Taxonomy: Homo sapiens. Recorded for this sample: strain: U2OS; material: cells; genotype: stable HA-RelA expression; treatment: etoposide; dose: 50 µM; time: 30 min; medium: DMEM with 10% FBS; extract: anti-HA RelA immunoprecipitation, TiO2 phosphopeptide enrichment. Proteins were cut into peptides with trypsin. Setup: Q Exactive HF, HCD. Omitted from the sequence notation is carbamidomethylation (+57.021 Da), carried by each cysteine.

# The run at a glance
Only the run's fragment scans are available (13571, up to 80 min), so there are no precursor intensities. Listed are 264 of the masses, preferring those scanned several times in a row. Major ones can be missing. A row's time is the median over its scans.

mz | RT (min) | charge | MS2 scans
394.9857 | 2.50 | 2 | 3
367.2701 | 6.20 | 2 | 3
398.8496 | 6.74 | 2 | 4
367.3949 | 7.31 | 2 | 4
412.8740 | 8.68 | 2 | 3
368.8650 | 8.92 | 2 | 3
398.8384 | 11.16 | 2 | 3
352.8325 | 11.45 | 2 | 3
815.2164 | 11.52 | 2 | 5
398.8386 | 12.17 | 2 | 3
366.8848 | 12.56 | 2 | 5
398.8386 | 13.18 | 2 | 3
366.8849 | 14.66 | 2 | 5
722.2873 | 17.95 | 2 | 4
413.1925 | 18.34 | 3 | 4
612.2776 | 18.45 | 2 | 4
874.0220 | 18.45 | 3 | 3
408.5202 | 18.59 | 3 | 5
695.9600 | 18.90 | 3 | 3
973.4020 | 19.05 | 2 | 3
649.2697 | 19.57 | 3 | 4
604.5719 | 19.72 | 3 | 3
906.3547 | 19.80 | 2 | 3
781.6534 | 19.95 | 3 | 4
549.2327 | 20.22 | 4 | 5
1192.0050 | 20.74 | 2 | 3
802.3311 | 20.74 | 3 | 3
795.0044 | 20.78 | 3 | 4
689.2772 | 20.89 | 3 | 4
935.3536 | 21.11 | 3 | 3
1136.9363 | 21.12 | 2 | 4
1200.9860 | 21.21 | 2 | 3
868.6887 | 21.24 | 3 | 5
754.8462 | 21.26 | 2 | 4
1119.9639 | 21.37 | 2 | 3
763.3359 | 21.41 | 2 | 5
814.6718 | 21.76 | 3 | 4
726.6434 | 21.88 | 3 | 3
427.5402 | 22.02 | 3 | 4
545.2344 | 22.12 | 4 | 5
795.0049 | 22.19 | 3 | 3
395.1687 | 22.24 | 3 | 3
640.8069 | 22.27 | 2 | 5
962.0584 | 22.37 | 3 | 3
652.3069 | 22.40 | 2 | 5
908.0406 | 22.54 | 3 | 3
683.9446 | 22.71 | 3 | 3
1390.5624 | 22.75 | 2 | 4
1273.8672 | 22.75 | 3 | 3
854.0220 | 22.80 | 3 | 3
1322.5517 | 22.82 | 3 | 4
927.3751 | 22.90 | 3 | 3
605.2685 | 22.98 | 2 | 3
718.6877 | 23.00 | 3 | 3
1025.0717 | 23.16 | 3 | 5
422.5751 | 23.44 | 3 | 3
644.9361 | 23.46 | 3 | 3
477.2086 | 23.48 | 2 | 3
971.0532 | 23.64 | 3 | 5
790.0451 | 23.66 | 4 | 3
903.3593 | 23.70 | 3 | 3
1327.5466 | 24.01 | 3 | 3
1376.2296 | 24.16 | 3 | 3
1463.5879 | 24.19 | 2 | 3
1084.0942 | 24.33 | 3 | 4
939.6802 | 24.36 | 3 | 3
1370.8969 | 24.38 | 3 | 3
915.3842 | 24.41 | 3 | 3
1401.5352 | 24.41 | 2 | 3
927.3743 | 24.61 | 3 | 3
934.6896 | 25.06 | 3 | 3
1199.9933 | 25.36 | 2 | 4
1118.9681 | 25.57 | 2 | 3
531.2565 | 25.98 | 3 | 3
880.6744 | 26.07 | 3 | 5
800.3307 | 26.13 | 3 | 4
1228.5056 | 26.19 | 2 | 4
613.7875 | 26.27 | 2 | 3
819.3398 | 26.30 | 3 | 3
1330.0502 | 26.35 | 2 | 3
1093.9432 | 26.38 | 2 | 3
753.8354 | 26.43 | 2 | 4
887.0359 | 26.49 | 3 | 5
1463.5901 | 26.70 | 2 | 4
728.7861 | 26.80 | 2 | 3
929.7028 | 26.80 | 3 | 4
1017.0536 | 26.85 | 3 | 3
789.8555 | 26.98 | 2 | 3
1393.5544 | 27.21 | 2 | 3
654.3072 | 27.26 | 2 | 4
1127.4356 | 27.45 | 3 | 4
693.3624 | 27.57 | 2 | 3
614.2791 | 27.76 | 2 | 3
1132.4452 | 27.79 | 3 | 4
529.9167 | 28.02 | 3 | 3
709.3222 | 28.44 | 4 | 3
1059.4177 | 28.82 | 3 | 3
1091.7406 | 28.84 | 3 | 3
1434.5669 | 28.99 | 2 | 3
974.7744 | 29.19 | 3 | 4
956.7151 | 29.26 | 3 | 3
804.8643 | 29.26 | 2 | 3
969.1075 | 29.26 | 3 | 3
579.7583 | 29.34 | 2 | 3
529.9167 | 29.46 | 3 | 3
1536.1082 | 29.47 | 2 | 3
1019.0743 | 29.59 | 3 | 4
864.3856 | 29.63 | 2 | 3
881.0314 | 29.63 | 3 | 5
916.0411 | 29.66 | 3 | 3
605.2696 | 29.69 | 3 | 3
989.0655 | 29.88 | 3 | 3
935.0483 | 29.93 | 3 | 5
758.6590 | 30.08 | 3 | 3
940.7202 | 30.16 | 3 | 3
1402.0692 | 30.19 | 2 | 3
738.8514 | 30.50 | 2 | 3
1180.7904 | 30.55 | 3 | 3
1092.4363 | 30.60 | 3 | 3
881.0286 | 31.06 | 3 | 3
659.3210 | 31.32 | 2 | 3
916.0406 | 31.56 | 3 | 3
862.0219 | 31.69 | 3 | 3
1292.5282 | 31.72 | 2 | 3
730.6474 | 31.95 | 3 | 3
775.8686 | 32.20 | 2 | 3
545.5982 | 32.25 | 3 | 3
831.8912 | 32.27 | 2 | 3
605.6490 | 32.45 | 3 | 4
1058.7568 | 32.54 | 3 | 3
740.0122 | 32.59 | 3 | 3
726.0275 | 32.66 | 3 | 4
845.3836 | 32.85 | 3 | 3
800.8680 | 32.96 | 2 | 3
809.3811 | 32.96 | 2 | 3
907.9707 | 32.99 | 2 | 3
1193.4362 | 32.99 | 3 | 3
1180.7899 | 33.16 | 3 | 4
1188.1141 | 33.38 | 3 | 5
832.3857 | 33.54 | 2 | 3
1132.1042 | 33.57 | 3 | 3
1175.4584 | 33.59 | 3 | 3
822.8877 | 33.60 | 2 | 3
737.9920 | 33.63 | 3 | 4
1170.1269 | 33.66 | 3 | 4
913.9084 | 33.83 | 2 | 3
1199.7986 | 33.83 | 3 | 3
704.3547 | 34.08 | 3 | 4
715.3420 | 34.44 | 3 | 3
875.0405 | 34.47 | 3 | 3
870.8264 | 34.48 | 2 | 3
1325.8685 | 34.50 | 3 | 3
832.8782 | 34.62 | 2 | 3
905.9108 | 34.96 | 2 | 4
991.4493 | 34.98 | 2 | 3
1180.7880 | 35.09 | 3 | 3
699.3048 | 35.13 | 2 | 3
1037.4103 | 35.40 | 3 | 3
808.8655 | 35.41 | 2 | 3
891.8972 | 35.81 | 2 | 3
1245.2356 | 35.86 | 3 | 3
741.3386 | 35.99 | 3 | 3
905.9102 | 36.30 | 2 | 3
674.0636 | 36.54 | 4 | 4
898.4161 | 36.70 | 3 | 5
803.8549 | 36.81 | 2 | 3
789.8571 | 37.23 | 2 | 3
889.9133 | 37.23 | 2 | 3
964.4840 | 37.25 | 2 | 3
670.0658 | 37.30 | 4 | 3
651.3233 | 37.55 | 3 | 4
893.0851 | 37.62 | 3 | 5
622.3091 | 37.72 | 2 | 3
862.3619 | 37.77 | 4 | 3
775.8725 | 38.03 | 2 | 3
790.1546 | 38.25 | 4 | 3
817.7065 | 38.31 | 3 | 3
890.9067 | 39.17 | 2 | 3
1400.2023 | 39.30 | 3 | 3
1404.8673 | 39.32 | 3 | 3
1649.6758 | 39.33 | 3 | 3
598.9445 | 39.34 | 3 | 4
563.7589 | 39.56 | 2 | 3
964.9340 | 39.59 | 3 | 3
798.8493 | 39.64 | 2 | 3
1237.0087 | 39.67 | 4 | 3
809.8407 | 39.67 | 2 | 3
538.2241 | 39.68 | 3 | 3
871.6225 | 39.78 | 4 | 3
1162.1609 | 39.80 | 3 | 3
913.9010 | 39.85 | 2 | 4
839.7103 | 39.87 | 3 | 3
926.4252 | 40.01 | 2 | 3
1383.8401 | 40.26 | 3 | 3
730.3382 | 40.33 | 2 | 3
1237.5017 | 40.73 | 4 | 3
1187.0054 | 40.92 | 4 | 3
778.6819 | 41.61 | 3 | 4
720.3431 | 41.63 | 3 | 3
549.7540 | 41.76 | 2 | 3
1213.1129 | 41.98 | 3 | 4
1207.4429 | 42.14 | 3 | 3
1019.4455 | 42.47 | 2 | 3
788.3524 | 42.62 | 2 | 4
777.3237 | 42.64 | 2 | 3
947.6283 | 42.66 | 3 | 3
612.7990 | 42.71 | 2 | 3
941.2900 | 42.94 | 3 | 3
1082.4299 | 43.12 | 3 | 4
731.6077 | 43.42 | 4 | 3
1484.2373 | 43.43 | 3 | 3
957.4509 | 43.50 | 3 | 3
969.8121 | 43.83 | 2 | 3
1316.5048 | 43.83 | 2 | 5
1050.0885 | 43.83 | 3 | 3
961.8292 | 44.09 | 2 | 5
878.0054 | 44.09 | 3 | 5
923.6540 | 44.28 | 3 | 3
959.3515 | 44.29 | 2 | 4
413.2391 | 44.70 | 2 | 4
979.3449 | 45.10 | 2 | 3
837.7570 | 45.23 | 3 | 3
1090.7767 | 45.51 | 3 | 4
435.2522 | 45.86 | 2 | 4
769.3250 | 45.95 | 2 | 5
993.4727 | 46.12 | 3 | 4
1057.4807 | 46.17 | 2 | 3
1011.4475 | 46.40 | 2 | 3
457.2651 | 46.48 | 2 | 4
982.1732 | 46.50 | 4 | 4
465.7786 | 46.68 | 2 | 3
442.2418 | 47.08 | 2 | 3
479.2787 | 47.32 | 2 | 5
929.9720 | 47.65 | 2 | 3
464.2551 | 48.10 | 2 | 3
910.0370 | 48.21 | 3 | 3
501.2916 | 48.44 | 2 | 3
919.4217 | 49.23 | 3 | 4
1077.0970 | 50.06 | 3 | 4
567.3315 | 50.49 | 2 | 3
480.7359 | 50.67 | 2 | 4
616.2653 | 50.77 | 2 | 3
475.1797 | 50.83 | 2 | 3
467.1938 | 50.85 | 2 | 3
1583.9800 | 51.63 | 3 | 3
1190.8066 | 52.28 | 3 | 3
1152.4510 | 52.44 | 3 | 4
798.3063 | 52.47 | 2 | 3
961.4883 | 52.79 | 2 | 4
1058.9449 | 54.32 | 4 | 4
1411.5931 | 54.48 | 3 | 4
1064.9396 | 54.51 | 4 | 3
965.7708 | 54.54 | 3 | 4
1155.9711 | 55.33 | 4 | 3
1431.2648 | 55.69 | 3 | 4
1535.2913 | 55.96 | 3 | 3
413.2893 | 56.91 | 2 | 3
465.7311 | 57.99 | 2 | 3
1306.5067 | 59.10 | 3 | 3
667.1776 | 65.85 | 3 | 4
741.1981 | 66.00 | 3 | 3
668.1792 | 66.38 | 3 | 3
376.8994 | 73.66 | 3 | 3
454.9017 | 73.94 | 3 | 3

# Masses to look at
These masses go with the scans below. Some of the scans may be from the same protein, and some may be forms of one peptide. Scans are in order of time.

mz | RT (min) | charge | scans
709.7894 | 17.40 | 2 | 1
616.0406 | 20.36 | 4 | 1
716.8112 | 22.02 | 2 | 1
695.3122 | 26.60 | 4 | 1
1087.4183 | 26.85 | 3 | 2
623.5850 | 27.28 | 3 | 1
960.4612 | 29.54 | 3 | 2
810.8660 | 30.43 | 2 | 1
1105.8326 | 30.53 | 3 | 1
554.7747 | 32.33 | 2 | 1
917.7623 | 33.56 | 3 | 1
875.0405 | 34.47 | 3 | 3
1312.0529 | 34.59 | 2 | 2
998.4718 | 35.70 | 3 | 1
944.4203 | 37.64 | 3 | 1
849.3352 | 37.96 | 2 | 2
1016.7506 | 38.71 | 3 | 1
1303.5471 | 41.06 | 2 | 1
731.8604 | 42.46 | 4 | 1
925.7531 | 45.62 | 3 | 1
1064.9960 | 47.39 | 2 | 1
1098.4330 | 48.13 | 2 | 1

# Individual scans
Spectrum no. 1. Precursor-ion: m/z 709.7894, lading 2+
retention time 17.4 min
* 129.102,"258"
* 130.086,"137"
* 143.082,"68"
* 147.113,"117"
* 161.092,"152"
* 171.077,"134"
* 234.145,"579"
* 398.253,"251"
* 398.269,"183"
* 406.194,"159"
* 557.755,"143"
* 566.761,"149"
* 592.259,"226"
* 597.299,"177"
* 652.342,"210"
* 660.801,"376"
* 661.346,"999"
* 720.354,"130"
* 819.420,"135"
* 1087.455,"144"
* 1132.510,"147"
Best candidate: STES[Phospho]DVKADGDSK (likely); else ST[Phospho]ESDVKADGDSK (long shot); else S[Phospho]TESDVKADGDSK (long shot)
Same sequence; the site is what is uncertain.
Source protein: Ribosomal biogenesis protein LAS1L (LAS1L, Q9Y4W2)
Labelled peaks (top candidate): y1-H2O (129.102), y1-NH3 (130.086), y1 (147.113), a2 (161.092), b2-H2O (171.077), y2 (234.145), y4 (406.194), y11-H3PO4++ (566.761), y6 (592.259), parent-H3PO4++ (660.801), y7 (720.354), y8 (819.420), b11-H3PO4 (1087.455), y11-H3PO4 (1132.510)

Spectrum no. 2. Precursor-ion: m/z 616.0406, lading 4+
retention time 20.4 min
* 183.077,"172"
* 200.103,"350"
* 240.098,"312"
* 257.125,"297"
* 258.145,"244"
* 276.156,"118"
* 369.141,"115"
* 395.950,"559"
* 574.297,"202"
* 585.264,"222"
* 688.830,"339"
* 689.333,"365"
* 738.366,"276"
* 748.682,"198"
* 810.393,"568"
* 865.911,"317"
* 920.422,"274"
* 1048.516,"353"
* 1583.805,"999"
Best candidate: AQQQEEQGSVNDVKEEEKEEK (very likely)
Source protein: Ribosomal biogenesis protein LAS1L (LAS1L, Q9Y4W2)
Labelled peaks: b2-NH3 (183.077), b2 (200.103), QQ internal (257.125), y2-H2O (258.145), y2 (276.156), y9++ (574.297), b5 (585.264), y11++ (688.830), y11++ isotope (689.333), y12++ (738.366), y14++ (810.393), y15-NH3++ (865.911), y7 (920.422), y8 (1048.516)

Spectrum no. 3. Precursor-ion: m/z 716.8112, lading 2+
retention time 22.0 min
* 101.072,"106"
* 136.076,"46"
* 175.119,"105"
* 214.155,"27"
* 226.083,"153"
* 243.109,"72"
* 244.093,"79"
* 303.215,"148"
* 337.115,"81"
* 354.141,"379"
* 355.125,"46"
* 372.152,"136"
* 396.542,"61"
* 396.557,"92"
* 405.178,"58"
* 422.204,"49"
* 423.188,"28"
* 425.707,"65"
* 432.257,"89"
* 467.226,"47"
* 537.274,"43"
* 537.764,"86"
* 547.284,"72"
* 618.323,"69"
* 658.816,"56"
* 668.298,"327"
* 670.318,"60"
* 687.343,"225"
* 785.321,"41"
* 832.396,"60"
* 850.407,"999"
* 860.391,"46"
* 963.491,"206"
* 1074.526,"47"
Best candidate: ENQIYS[Phospho]ADEKR (near certain)
Source protein: NF-kappa-B-activating protein (NKAP, Q8N5F7) (or a close relative)
Labelled peaks: immonium Q (101.072), immonium Y (136.076), y1 (175.119), b2-H2O (226.083), NQ internal (243.109), b2 (244.093), y2 (303.215), b3-H2O (354.141), b3-NH3 (355.125), b3 (372.152), y7-H3PO4++ (425.707), y3 (432.257), b4-H2O (467.226), y4 (547.284), y5 (618.323), y6-H3PO4 (687.343), y6 (785.321), y7-H3PO4 (850.407), y8-H3PO4 (963.491)

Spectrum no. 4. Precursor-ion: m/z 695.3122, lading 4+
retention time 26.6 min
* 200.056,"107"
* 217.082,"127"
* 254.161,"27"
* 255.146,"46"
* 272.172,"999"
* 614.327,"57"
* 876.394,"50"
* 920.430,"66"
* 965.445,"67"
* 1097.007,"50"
Best candidate: SESGTDLREHS[Phospho]PSESEKEVVGADPR (long shot); else SESGTDLREHSPSES[Phospho]EKEVVGADPR (long shot); else SESGTDLREHSPS[Phospho]ESEKEVVGADPR (long shot); else SES[Phospho]GTDLREHSPSESEKEVVGADPR (long shot)
Same sequence; the site is what is uncertain.
Source protein: Transcriptional repressor NF-X1 (NFX1, Q12986), if the peptide is right
Labelled peaks (top candidate): b2 (217.082), y2-H2O (254.161), y2-NH3 (255.146), y2 (272.172), y6 (614.327)

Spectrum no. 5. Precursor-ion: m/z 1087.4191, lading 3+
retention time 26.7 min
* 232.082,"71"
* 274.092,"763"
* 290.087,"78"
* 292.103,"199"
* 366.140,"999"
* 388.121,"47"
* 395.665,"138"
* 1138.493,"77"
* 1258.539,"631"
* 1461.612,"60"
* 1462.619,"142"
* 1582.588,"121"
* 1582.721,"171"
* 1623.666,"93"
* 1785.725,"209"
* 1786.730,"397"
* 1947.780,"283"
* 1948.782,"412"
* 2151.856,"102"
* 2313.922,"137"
Best candidate: not identified

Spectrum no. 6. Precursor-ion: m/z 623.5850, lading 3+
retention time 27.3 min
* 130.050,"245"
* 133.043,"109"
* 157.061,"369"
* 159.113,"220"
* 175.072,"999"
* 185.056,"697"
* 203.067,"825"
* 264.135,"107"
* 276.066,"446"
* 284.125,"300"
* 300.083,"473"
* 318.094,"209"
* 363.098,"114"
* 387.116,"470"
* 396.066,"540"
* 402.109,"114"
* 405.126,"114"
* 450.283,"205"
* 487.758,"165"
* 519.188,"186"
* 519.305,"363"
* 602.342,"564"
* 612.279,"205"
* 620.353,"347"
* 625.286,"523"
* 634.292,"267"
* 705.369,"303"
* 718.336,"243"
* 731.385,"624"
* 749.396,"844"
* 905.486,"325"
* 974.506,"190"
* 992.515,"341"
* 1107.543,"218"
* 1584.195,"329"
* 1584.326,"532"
Best candidate: DSDSVCDSGVETS[Phospho]FRK (near certain)
Source protein: Nuclear factor NF-kappa-B p105 subunit (NFKB1, P19838)
Labelled peaks: immonium C(cam) (133.043), a2 (175.072), b2-H2O (185.056), b2 (203.067), CD internal (276.066), b3-H2O (300.083), b3 (318.094), CDS internal (363.098), b4-H2O (387.116), b4 (405.126), y3 (450.283), y4-H3PO4 (519.305), y5-H3PO4 (620.353), y11-H3PO4++ (634.292), y5 (718.336), y6-H3PO4 (749.396), y8-H3PO4 (905.486), y9-H3PO4 (992.515), y10-H3PO4 (1107.543)

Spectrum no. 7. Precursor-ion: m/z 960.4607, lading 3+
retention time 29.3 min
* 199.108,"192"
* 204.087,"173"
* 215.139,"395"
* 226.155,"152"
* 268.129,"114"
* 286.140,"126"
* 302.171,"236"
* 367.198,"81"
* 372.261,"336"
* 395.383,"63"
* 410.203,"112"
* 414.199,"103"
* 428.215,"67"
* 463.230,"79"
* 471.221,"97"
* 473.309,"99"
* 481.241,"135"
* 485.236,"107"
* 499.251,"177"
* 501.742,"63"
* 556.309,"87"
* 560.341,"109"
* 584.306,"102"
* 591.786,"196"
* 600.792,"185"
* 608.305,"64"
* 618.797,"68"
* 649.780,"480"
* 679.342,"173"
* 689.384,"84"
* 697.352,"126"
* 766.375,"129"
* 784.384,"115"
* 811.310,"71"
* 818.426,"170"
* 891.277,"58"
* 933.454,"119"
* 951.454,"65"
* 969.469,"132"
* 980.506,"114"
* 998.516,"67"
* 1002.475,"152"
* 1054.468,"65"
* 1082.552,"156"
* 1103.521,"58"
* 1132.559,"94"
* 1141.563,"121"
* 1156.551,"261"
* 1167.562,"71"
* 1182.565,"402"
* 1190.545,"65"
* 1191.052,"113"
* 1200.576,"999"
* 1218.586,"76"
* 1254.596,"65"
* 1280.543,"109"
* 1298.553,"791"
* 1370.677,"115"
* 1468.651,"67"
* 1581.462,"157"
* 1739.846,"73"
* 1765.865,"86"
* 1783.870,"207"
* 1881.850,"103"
Best candidate: TLSPTPASATAPTSQGIPTS[Phospho]DEESTPKK (near certain)
Source protein: Inner centromere protein (INCENP, Q9NQS7)
Labelled peaks: PT internal (199.108), b2 (215.139), PK internal (226.155), SPT-H2O internal (268.129), SPT internal (286.140), b3 (302.171), PTPA internal (367.198), y3 (372.261), PTSQ internal (414.199), PASAT internal (428.215), PTSQG internal (471.221), y4 (473.309), PASATA internal (499.251), y9-H3PO4++ (501.742), y5 (560.341), PTSQGI internal (584.306), y11-H3PO4++ (600.792), y11++ (649.780), y6 (689.384), y7 (818.426), y8 (933.454), b11-H2O (980.506), b11 (998.516), y9-H3PO4 (1002.475), y20-NH3++ (1054.468), y10-H3PO4 (1103.521), y23-H3PO4++ (1141.563), y23++ (1190.545), y23++ isotope (1191.052), y11-H3PO4 (1200.576), y11-H2O (1280.543), y11 (1298.553), y13-H3PO4 (1370.677), y13 (1468.651), y17-H3PO4 (1783.870), y17 (1881.850)

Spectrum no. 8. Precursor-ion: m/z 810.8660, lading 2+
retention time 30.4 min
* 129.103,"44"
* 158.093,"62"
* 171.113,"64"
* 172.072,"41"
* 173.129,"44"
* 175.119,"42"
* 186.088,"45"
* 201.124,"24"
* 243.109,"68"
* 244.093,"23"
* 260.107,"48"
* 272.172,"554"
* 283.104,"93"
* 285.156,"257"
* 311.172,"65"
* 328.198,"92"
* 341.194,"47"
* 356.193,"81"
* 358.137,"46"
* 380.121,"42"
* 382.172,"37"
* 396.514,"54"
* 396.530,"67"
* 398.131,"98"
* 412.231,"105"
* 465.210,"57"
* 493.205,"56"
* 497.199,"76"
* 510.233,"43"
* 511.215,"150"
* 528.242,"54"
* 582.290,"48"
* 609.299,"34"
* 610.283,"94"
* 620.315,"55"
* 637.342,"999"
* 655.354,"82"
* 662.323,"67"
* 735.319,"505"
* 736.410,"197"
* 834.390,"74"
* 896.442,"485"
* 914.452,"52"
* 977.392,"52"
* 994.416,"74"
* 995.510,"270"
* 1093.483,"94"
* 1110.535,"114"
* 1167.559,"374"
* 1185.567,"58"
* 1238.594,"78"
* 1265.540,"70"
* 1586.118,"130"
Best candidate: LGNAGDVCVPQAS[Phospho]PR (near certain)
Source protein: Coiled-coil domain-containing protein 8 (CCDC8, Q9H0W5)
Labelled peaks: y1-NH3 (158.093), b2 (171.113), GN internal (172.072), y1 (175.119), NA internal (186.088), GNA internal (243.109), AGD internal (244.093), VC internal (260.107), y2 (272.172), b3 (285.156), a4 (328.198), y3-H3PO4 (341.194), b4 (356.193), NAGD internal (358.137), y4-H3PO4 (412.231), b6-H2O (510.233), b6-NH3 (511.215), b6 (528.242), b7-H2O (609.299), b7-NH3 (610.283), y6-H3PO4 (637.342), y6 (735.319), y7-H3PO4 (736.410), y7 (834.390), y8-H3PO4 (896.442), y8-NH3 (977.392), y8 (994.416), y9-H3PO4 (995.510), y9 (1093.483), y10-H3PO4 (1110.535), y11-H3PO4 (1167.559), y12-H3PO4 (1238.594), y11 (1265.540)

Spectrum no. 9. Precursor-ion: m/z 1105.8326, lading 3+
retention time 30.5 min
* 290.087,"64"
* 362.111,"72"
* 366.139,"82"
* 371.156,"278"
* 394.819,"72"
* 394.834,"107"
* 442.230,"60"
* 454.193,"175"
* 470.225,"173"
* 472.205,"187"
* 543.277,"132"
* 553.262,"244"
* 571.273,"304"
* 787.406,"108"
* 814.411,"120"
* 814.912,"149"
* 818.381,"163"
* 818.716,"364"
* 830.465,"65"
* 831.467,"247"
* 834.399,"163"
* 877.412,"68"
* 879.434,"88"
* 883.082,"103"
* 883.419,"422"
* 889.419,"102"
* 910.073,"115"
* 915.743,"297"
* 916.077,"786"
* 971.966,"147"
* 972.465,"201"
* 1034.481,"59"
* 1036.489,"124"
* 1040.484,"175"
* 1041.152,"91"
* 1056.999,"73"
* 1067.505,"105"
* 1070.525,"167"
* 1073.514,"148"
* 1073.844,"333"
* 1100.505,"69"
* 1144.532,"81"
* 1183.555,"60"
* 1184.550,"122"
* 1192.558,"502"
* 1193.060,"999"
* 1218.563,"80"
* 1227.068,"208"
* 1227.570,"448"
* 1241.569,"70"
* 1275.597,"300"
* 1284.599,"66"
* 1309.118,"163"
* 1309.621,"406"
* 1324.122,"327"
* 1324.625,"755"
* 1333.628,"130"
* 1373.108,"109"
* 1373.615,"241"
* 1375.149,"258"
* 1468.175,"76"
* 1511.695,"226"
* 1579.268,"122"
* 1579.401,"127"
Best candidate: VPSGETPPS[Phospho]PSQEGEEGSGLSRPGEAGLGGQER (very likely)
Source protein: Zinc finger protein 219 (ZNF219, Q9P2Y4)
Labelled peaks: PPS[Phospho] internal (362.111), PSGE internal (371.156), a5 (442.230), b5 (470.225), PSGET internal (472.205), a6 (543.277), b6-H2O (553.262), b6 (571.273), y8 (787.406), y17++ (814.411), y17++ isotope (814.912), b9-H3PO4 (834.399), y20++ (971.966), y20++ isotope (972.465), y21++ (1036.489), y11 (1070.525), y22++ (1100.505), y24-H2O++ (1183.555), y24++ (1192.558), y24++ isotope (1193.060), y25-H3PO4++ (1227.068), y25-H3PO4++ isotope (1227.570), b13-H3PO4 (1275.597), y27-H3PO4++ (1324.122), y27-H3PO4++ isotope (1324.625), y27++ (1373.108), y27++ isotope (1373.615)

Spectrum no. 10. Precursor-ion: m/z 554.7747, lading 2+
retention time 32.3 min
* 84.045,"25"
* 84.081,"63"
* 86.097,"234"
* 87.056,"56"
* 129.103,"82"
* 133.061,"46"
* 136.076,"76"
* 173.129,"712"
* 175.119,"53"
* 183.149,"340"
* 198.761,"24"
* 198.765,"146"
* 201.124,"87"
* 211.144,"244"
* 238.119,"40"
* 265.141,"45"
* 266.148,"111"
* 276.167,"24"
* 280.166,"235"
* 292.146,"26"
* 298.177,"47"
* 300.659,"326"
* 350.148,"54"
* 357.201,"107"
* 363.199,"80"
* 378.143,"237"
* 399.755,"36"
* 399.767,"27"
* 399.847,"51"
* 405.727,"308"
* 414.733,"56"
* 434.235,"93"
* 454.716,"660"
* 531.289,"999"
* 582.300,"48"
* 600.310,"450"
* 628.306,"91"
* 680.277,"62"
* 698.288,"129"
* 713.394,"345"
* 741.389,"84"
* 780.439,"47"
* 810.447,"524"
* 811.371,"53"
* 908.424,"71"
Best candidate: SLPLS[Phospho]PASTR (near certain)
Source protein: Nuclear factor NF-kappa-B p105 subunit (NFKB1, P19838)
Labelled peaks: immonium L/I (86.097), a2 (173.129), y1 (175.119), LP-CO internal (183.149), b2 (201.124), LP internal (211.144), y5++ (266.148), y2 (276.167), b3-H2O (280.166), b3 (298.177), y6-H3PO4++ (300.659), y7-H3PO4++ (357.201), y3 (363.199), PLS[Phospho] internal (378.143), y8-H3PO4++ (405.727), y4 (434.235), y8++ (454.716), y5 (531.289), y6-H3PO4 (600.310), y6-H2O (680.277), y6 (698.288), y7-H3PO4 (713.394), y8-H3PO4 (810.447), y7 (811.371), y8 (908.424)

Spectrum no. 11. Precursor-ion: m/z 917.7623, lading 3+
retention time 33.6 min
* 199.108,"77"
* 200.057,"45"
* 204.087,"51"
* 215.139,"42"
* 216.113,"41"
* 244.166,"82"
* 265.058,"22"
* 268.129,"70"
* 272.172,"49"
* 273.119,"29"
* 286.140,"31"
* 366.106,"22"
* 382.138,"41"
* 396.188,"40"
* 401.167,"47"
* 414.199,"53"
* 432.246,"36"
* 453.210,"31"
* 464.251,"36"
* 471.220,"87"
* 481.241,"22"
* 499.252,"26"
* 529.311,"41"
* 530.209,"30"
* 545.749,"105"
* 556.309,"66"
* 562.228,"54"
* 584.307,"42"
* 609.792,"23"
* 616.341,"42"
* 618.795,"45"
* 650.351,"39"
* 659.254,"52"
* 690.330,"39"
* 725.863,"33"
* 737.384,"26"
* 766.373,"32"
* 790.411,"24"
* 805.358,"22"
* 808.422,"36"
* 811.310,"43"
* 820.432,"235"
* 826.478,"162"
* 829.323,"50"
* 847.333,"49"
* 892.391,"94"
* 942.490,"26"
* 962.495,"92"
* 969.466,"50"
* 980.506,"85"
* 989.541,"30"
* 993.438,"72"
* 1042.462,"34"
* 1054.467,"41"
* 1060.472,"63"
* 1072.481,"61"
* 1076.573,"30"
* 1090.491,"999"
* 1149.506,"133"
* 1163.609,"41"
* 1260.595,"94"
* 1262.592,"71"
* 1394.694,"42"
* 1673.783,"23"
Against scan 7, the neutral mass is about 128.10 Da lighter. Shared peaks include that scan's b2. Moved by the same mass: scan 7's y3 to 244.166 (y2 here), y5 to 432.246 (y4 here), y7 to 690.330 (y6 here), y8 to 805.358 (y7 here).
Best candidate: TLS[Phospho]PTPASATAPTSQGIPTSDEESTPK (very likely)
Source protein: Inner centromere protein (INCENP, Q9NQS7)
Labelled peaks: PT internal (199.108), b2 (215.139), y2 (244.166), S[Phospho]P internal (265.058), PTS-H2O internal (268.129), SQG internal (273.119), PTS internal (286.140), S[Phospho]PT internal (366.106), b3 (382.138), PTSD internal (401.167), PTSQ internal (414.199), y4 (432.246), PTSQG internal (471.220), PASATA internal (499.252), PTSDE internal (530.209), y10++ (545.749), b5-H2O (562.228), PTSQGI internal (584.307), b7-H3PO4 (650.351), PTSDEE internal (659.254), y6 (690.330), b8-H3PO4 (737.384), y7 (805.358), b9-H3PO4 (808.422), y8 (892.391), b11-H3PO4 (980.506), y9 (993.438), b11-H2O (1060.472), y10-H2O (1072.481), y10 (1090.491), y12 (1260.595), y16 (1673.783)

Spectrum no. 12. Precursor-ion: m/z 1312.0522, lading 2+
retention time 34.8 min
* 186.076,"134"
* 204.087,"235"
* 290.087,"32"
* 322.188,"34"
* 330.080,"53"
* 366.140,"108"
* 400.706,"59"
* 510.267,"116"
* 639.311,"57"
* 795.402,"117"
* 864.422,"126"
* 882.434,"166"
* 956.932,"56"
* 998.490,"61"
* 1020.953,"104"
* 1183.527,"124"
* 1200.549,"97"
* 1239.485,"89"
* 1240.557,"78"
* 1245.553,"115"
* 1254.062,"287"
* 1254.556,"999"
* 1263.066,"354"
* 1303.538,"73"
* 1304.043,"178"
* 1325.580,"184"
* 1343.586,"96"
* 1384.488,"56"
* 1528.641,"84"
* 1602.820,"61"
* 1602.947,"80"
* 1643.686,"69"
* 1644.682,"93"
Best candidate: QQIDELRDSDS[Phospho]VCDSGVETSFR (toss-up); else QQIDELRDSDSVCDS[Phospho]GVETSFR (long shot)
Same sequence; the site is what is uncertain.
Source protein: Nuclear factor NF-kappa-B p105 subunit (NFKB1, P19838)
Labelled peaks (top candidate): y2 (322.188), y4 (510.267), y5 (639.311), y7 (795.402), y8-H2O (864.422), y8 (882.434), b8 (998.490), y18-H3PO4++ (1020.953), b10-NH3 (1183.527), b10 (1200.549), parent-H3PO4++ (1263.066), parent-NH3++ (1303.538), parent-NH3++ isotope (1304.043), y12-H3PO4 (1325.580), b14-H3PO4 (1643.686), b14-H3PO4 isotope (1644.682)

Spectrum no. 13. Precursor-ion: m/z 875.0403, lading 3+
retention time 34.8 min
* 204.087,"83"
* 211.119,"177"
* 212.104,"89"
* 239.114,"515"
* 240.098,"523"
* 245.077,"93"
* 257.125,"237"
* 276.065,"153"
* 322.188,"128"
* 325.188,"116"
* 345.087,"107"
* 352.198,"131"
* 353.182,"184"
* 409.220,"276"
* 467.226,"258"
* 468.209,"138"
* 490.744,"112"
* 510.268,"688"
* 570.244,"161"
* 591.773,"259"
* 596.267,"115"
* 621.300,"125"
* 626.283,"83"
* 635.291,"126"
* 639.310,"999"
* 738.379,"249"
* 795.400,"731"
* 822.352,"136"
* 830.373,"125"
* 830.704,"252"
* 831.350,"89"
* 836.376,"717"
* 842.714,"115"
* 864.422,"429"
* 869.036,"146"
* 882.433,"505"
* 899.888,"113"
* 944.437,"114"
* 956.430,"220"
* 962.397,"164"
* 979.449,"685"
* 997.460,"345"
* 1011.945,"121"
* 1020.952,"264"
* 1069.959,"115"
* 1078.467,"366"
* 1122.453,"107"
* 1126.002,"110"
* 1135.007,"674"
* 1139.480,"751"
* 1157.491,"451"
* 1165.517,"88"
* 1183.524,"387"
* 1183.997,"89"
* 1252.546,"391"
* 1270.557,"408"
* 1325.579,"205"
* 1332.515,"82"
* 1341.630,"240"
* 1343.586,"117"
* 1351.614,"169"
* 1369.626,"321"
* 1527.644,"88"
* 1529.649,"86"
Best candidate: QQIDELRDSDSVCDS[Phospho]GVETSFR (long shot); else QQIDELRDSDS[Phospho]VCDSGVETSFR (long shot); else QQIDELRDS[Phospho]DSVCDSGVETSFR (long shot)
Same sequence; the site is what is uncertain.
Source protein: Nuclear factor NF-kappa-B p105 subunit (NFKB1, P19838)
Labelled peaks (top candidate): b2-H2O (239.114), b2-NH3 (240.098), DE internal (245.077), b2 (257.125), CD internal (276.065), y2 (322.188), b3-H2O (352.198), b3-NH3 (353.182), y3 (409.220), b4-H2O (467.226), b4-NH3 (468.209), b8-H2O++ (490.744), y4 (510.268), y10-H3PO4++ (570.244), b10-H2O++ (591.773), b5-H2O (596.267), y5-H2O (621.300), b11-H2O++ (635.291), y5 (639.310), y6 (738.379), y7 (795.400), b14-H2O++ (822.352), b14++ (831.350), y8-H3PO4 (864.422), parent-H2O+++ (869.036), y16-H3PO4++ (899.888), y17-H3PO4++ (956.430), y8 (962.397), y9-H3PO4 (979.449), y18-H3PO4++ (1020.952), y19-H3PO4++ (1078.467), y20-H3PO4++ (1135.007), y10-H3PO4 (1139.480), b10-NH3 (1183.524), y20++ (1183.997), b11-NH3 (1270.557), y12-H3PO4 (1325.579), b12-NH3 (1369.626), y14-H3PO4 (1527.644), b13-NH3 (1529.649)

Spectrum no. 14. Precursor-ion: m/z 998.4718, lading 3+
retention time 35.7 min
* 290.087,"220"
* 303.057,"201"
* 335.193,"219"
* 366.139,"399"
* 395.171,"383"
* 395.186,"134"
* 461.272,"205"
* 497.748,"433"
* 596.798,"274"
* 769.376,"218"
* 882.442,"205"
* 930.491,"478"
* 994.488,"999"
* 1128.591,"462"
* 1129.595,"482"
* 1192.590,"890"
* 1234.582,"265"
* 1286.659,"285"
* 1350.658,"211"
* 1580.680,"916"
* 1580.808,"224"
Best candidate: none found

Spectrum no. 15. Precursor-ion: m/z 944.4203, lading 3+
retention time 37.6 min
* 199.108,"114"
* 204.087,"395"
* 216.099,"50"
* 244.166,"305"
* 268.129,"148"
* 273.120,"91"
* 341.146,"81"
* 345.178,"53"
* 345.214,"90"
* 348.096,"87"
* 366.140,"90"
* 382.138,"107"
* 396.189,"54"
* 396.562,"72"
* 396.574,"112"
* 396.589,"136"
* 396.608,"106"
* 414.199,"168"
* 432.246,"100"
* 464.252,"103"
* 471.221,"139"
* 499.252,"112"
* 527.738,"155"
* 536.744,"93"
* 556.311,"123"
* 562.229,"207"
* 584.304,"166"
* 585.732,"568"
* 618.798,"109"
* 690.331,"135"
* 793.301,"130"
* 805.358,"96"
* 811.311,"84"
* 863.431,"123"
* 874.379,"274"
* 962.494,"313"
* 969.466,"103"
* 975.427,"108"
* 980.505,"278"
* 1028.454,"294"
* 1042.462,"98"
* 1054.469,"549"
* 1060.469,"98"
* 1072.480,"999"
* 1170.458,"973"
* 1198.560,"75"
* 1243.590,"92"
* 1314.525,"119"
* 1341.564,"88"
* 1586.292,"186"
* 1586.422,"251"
Compared with scan 11, this peptide measures about 79.97 Da heavier. The peaks in common include scan 11's b3, y2, y4, y6 and y7. Moved by the same mass, divided by the ion's charge: scan 11's y10 to 1170.458, y10++ to 585.732.
Best candidate: TLS[Phospho]PTPASATAPTSQGIPTS[Phospho]DEESTPK (toss-up); else T[Phospho]LSPTPASATAPTSQGIPTS[Phospho]DEESTPK (long shot); else TLS[Phospho]PTPASATAPTSQGIPT[Phospho]SDEESTPK (long shot)
Same sequence; the site is what is uncertain.
Source protein: Inner centromere protein (INCENP, Q9NQS7)
Labelled peaks (top candidate): PT internal (199.108), SQ internal (216.099), y2 (244.166), SQG internal (273.120), y3 (345.214), b3 (382.138), PTSQ internal (414.199), y4 (432.246), PTSQG internal (471.221), PASATA internal (499.252), y10-H3PO4++ (536.744), b5-H2O (562.229), PTSQGI internal (584.304), y10++ (585.732), y6 (690.331), y7 (805.358), y8-H3PO4 (874.379), y9-H3PO4 (975.427), b11-H3PO4 (980.505), y20++ (1042.462), b11-H2O (1060.469), y10-H3PO4 (1072.480), y10 (1170.458)

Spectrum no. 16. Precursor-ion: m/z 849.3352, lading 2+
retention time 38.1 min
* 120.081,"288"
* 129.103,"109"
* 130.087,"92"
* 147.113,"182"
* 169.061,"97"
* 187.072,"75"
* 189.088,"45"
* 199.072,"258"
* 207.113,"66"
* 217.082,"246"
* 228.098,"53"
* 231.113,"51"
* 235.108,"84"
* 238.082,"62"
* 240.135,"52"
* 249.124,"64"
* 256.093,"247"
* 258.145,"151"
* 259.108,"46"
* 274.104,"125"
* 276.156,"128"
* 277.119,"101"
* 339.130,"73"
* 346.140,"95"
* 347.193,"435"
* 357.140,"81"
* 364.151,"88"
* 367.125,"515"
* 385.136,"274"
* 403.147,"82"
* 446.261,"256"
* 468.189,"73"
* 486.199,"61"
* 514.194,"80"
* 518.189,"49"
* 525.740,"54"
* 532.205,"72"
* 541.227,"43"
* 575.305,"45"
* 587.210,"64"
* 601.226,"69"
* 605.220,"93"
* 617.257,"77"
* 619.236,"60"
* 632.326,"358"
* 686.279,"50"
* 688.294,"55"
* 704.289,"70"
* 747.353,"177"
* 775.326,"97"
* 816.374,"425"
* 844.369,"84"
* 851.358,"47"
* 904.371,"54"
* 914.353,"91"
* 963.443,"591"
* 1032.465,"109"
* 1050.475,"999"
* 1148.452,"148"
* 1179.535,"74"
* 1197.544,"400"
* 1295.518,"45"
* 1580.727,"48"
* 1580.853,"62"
Best candidate: EGSEFSFS[Phospho]DGEVAEK (near certain)
Source protein: Serine/threonine-protein kinase RIO2 (RIOK2, Q9BVS4)
Labelled peaks: immonium F (120.081), y1-H2O (129.103), y1-NH3 (130.087), y1 (147.113), b2-H2O (169.061), b2 (187.072), SE-CO internal (189.088), SE-H2O internal (199.072), FS-CO internal (207.113), SE internal (217.082), FS internal (235.108), EF-CO internal (249.124), b3-H2O (256.093), y2-H2O (258.145), EF-H2O internal (259.108), b3 (274.104), y2 (276.156), EF internal (277.119), SEF-H2O internal (346.140), y3 (347.193), SEF internal (364.151), b4-H2O (385.136), b4 (403.147), y4 (446.261), y10-H3PO4++ (525.740), b5-H2O (532.205), y5 (575.305), b6-H2O (619.236), y6 (632.326), y7 (747.353), y8-H3PO4 (816.374), y8 (914.353), y9-H3PO4 (963.443), y10-H3PO4 (1050.475), y10 (1148.452), y11-H3PO4 (1197.544), y11 (1295.518)

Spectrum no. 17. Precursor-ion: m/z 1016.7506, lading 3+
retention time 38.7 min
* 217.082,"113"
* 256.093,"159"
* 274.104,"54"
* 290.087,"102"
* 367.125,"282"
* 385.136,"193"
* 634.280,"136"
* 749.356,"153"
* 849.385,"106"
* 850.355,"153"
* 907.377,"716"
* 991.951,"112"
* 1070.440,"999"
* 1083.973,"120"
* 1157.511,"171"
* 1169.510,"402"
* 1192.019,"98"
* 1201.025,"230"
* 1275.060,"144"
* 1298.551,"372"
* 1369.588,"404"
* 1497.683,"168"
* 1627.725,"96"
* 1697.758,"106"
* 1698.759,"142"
Relative to scan 16, this peptide measures about 1350.57 Da heavier. The peaks in common include scan 16's b3. Moved by the same mass: that scan's y1 to 1497.683 (y13 here), y3 to 1697.758 (y15 here).
Best candidate: EGSEFSFS[Phospho]DGEVAEKAEVYGSENESER (near certain)
Source protein: Serine/threonine-protein kinase RIO2 (RIOK2, Q9BVS4)
Labelled peaks: SE internal (217.082), b3-H2O (256.093), b3 (274.104), b4-H2O (385.136), y5 (634.280), y15++ (849.385), y7 (850.355), y8 (907.377), y18++ (991.951), y9 (1070.440), y20-H3PO4++ (1083.973), y21-H3PO4++ (1157.511), y10 (1169.510), y22-H3PO4++ (1201.025), y11 (1298.551), y12 (1369.588), y13 (1497.683), y15 (1697.758), y15 isotope (1698.759)

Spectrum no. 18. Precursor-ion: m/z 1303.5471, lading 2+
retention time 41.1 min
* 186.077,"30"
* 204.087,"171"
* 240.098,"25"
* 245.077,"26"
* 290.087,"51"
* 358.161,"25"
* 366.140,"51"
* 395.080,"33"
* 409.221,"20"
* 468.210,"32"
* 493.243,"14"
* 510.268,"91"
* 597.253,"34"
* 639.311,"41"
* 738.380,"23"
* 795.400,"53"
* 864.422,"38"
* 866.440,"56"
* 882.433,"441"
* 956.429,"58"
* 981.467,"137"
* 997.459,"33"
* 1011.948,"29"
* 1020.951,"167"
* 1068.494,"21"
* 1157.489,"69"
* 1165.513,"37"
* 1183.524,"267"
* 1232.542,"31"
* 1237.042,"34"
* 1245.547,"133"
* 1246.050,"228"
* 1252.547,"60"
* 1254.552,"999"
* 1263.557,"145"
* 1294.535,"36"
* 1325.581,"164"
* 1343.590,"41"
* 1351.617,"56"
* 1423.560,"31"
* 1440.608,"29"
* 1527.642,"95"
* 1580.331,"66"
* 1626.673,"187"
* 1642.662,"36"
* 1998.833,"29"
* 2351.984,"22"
Best candidate: [Gln->pyro-Glu]-QQIDELRDSDS[Phospho]VCDSGVETSFR (near certain)
Source protein: Nuclear factor NF-kappa-B p105 subunit (NFKB1, P19838)
Labelled peaks: b2 (240.098), DE internal (245.077), IDE internal (358.161), y3 (409.221), b4 (468.210), y4-NH3 (493.243), y4 (510.268), b5 (597.253), y5 (639.311), y6 (738.380), y7 (795.400), y8-H2O (864.422), b7 (866.440), y8 (882.433), y17-H3PO4++ (956.429), b8 (981.467), y9 (997.459), y18-H3PO4++ (1020.951), b9 (1068.494), y10 (1157.489), b10-H2O (1165.513), b10 (1183.524), b11-H3PO4 (1252.547), parent-H3PO4++ (1254.552), parent-H2O++ (1294.535), y12-H3PO4 (1325.581), b12-H3PO4 (1351.617), y12 (1423.560), y13-H3PO4 (1440.608), y14-H3PO4 (1527.642), b14-H3PO4 (1626.673), y15-H3PO4 (1642.662), b18-H3PO4 (1998.833)

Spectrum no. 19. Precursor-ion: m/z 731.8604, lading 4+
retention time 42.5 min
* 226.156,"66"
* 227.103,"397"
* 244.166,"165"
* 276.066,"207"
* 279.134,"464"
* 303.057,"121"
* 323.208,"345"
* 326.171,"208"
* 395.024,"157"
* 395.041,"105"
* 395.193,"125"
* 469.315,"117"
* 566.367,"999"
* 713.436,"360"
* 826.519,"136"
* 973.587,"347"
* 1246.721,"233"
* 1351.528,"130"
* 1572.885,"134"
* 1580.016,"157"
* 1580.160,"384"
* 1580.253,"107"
Best candidate: T[Phospho]HTCPPCPAPELLGGPSVFLFPPKPK (long shot); else THT[Phospho]CPPCPAPELLGGPSVFLFPPKPK (long shot); else THTCPPCPAPELLGGPS[Phospho]VFLFPPKPK (long shot)
Same sequence; the site is what is uncertain.
Source protein: Immunoglobulin gamma-1 heavy chain (P0DOX5) (or a close relative), if the peptide is right
Labelled peaks (top candidate): y2-H2O (226.156), y2 (244.166), PPK internal (323.208), PAPE internal (395.193), y4 (469.315), y5 (566.367), y6 (713.436), y7 (826.519), y8 (973.587)

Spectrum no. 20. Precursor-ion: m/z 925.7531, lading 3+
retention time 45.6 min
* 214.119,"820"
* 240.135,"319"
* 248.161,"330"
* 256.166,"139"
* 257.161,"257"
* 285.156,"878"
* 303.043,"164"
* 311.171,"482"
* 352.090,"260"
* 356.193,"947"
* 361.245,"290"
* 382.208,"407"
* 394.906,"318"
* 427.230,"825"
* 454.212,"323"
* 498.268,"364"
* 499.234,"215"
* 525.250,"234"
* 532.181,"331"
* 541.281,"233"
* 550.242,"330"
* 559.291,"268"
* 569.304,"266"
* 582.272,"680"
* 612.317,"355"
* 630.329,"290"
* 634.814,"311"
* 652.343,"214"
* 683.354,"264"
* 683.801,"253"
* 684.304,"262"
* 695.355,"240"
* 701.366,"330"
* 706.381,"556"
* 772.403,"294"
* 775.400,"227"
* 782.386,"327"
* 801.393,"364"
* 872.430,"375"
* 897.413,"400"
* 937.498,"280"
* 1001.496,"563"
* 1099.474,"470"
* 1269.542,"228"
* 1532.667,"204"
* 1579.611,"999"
Best candidate: AAAAAAAATMALAAPSS[Phospho]PTPES[Phospho]PTM[Oxidation]LTK (likely); else AAAAAAAATMALAAPSSPT[Phospho]PES[Phospho]PTM[Oxidation]LTK (long shot); else AAAAAAAATMALAAPS[Phospho]SPTPES[Phospho]PTM[Oxidation]LTK (long shot)
Same sequence; the site is what is uncertain.
Source protein: Inner centromere protein (INCENP, Q9NQS7)
Labelled peaks (top candidate): b3 (214.119), AAP internal (240.135), y2 (248.161), ALA internal (256.166), a4 (257.161), b4 (285.156), PSS[Phospho] internal (352.090), b5 (356.193), y3 (361.245), b6 (427.230), b7 (498.268), y9++ (550.242), b8 (569.304), b9-H2O (652.343), y12-H3PO4++ (683.801), y12-H3PO4++ isotope (684.304), y6 (706.381), y7-H3PO4 (775.400), b10 (801.393), b11 (872.430), y9-H3PO4 (1001.496), y9 (1099.474)

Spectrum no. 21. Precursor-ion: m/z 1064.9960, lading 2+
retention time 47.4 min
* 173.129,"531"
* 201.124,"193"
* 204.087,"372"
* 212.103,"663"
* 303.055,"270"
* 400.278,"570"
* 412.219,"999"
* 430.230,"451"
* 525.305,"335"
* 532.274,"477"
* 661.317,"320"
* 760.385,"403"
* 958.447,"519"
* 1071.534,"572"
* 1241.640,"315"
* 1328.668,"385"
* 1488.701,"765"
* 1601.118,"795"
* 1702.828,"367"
Best candidate: SIQTICSGLLT[Phospho]DVEDQAAK (near certain)
Source protein: Lysine-specific demethylase RSBN1L (RSBN1L, Q6PCB5)
Labelled peaks: a2 (173.129), b2 (201.124), b4-H2O (412.219), b4 (430.230), b5-H2O (525.305), y5 (532.274), y6 (661.317), y7 (760.385), y9-H3PO4 (958.447), y10-H3PO4 (1071.534), y12-H3PO4 (1241.640), y13-H3PO4 (1328.668), y14-H3PO4 (1488.701), y16-H3PO4 (1702.828)

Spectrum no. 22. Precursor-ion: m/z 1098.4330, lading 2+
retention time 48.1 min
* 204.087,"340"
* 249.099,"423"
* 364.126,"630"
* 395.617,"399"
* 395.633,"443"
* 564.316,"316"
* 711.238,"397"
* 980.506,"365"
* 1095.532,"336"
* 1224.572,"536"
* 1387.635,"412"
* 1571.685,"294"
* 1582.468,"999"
Best candidate: [Gln->pyro-Glu]-QHDYS[Phospho]DYEDSSLEFLER (near certain)
Source protein: PHD finger protein 20-like protein 1 (PHF20L1, A8MW92)
Labelled peaks: b2 (249.099), b3 (364.126), y4 (564.316), b6-H3PO4 (711.238), y8 (980.506), y9 (1095.532), y10 (1224.572), y11 (1387.635), y13-H3PO4 (1571.685)

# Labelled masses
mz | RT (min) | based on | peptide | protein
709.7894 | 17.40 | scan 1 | STES[Phospho]DVKADGDSK (site uncertain) | LAS1L
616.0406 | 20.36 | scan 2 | AQQQEEQGSVNDVKEEEKEEK | LAS1L
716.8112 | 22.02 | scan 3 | ENQIYS[Phospho]ADEKR | NKAP (or a close relative)
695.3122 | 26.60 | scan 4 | SESGTDLREHS[Phospho]PSESEKEVVGADPR (only a guess) | NFX1, if the peptide is right
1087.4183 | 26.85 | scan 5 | unassigned | -
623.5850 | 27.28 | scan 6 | DSDSVCDSGVETS[Phospho]FRK | NFKB1
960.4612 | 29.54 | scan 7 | TLSPTPASATAPTSQGIPTS[Phospho]DEESTPKK | INCENP
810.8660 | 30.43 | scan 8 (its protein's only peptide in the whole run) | LGNAGDVCVPQAS[Phospho]PR | CCDC8 (rests on one peptide)
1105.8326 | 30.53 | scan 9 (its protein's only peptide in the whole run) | VPSGETPPS[Phospho]PSQEGEEGSGLSRPGEAGLGGQER | ZNF219 (rests on one peptide)
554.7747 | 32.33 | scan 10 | SLPLS[Phospho]PASTR | NFKB1
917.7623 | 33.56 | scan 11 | TLS[Phospho]PTPASATAPTSQGIPTSDEESTPK | INCENP
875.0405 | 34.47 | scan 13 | QQIDELRDSDSVCDS[Phospho]GVETSFR (site uncertain) | NFKB1
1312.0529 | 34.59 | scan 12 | QQIDELRDSDS[Phospho]VCDSGVETSFR (site uncertain) | NFKB1
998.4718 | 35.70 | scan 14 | unassigned | -
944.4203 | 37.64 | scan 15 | TLS[Phospho]PTPASATAPTSQGIPTS[Phospho]DEESTPK (site uncertain) | INCENP
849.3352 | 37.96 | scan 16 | EGSEFSFS[Phospho]DGEVAEK | RIOK2
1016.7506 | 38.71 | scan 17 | EGSEFSFS[Phospho]DGEVAEKAEVYGSENESER | RIOK2
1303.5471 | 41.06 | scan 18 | [Gln->pyro-Glu]-QQIDELRDSDS[Phospho]VCDSGVETSFR | NFKB1
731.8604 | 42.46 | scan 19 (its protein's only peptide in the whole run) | T[Phospho]HTCPPCPAPELLGGPSVFLFPPKPK (only a guess) | Immunoglobulin gamma-1 heavy chain (P0DOX5) (or a close relative), if the peptide is right (rests on one peptide)
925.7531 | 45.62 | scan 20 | AAAAAAAATMALAAPSS[Phospho]PTPES[Phospho]PTM[Oxidation]LTK (site uncertain) | INCENP
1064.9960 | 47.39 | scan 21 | SIQTICSGLLT[Phospho]DVEDQAAK | RSBN1L
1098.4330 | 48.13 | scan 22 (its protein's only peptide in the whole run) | [Gln->pyro-Glu]-QHDYS[Phospho]DYEDSSLEFLER | PHF20L1 (rests on one peptide)

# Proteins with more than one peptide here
- Scans 1 and 2: 2 peptides of Ribosomal biogenesis protein LAS1L (LAS1L, Q9Y4W2). These scans cover residues 235-247 and 552-572 of its 734 residues.
- Scans 6, 10, 12, 13 and 18: 3 peptides of Nuclear factor NF-kappa-B p105 subunit (NFKB1, P19838). These scans cover residues 903-935 of its 968 residues.
- Scans 7, 11, 15 and 20: 3 peptides of Inner centromere protein (INCENP, Q9NQS7). These scans cover residues 127-154 and 195-222 of its 918 residues.
- Scans 16 and 17: 2 peptides of Serine/threonine-protein kinase RIO2 (RIOK2, Q9BVS4). These scans cover residues 330-356 of its 552 residues.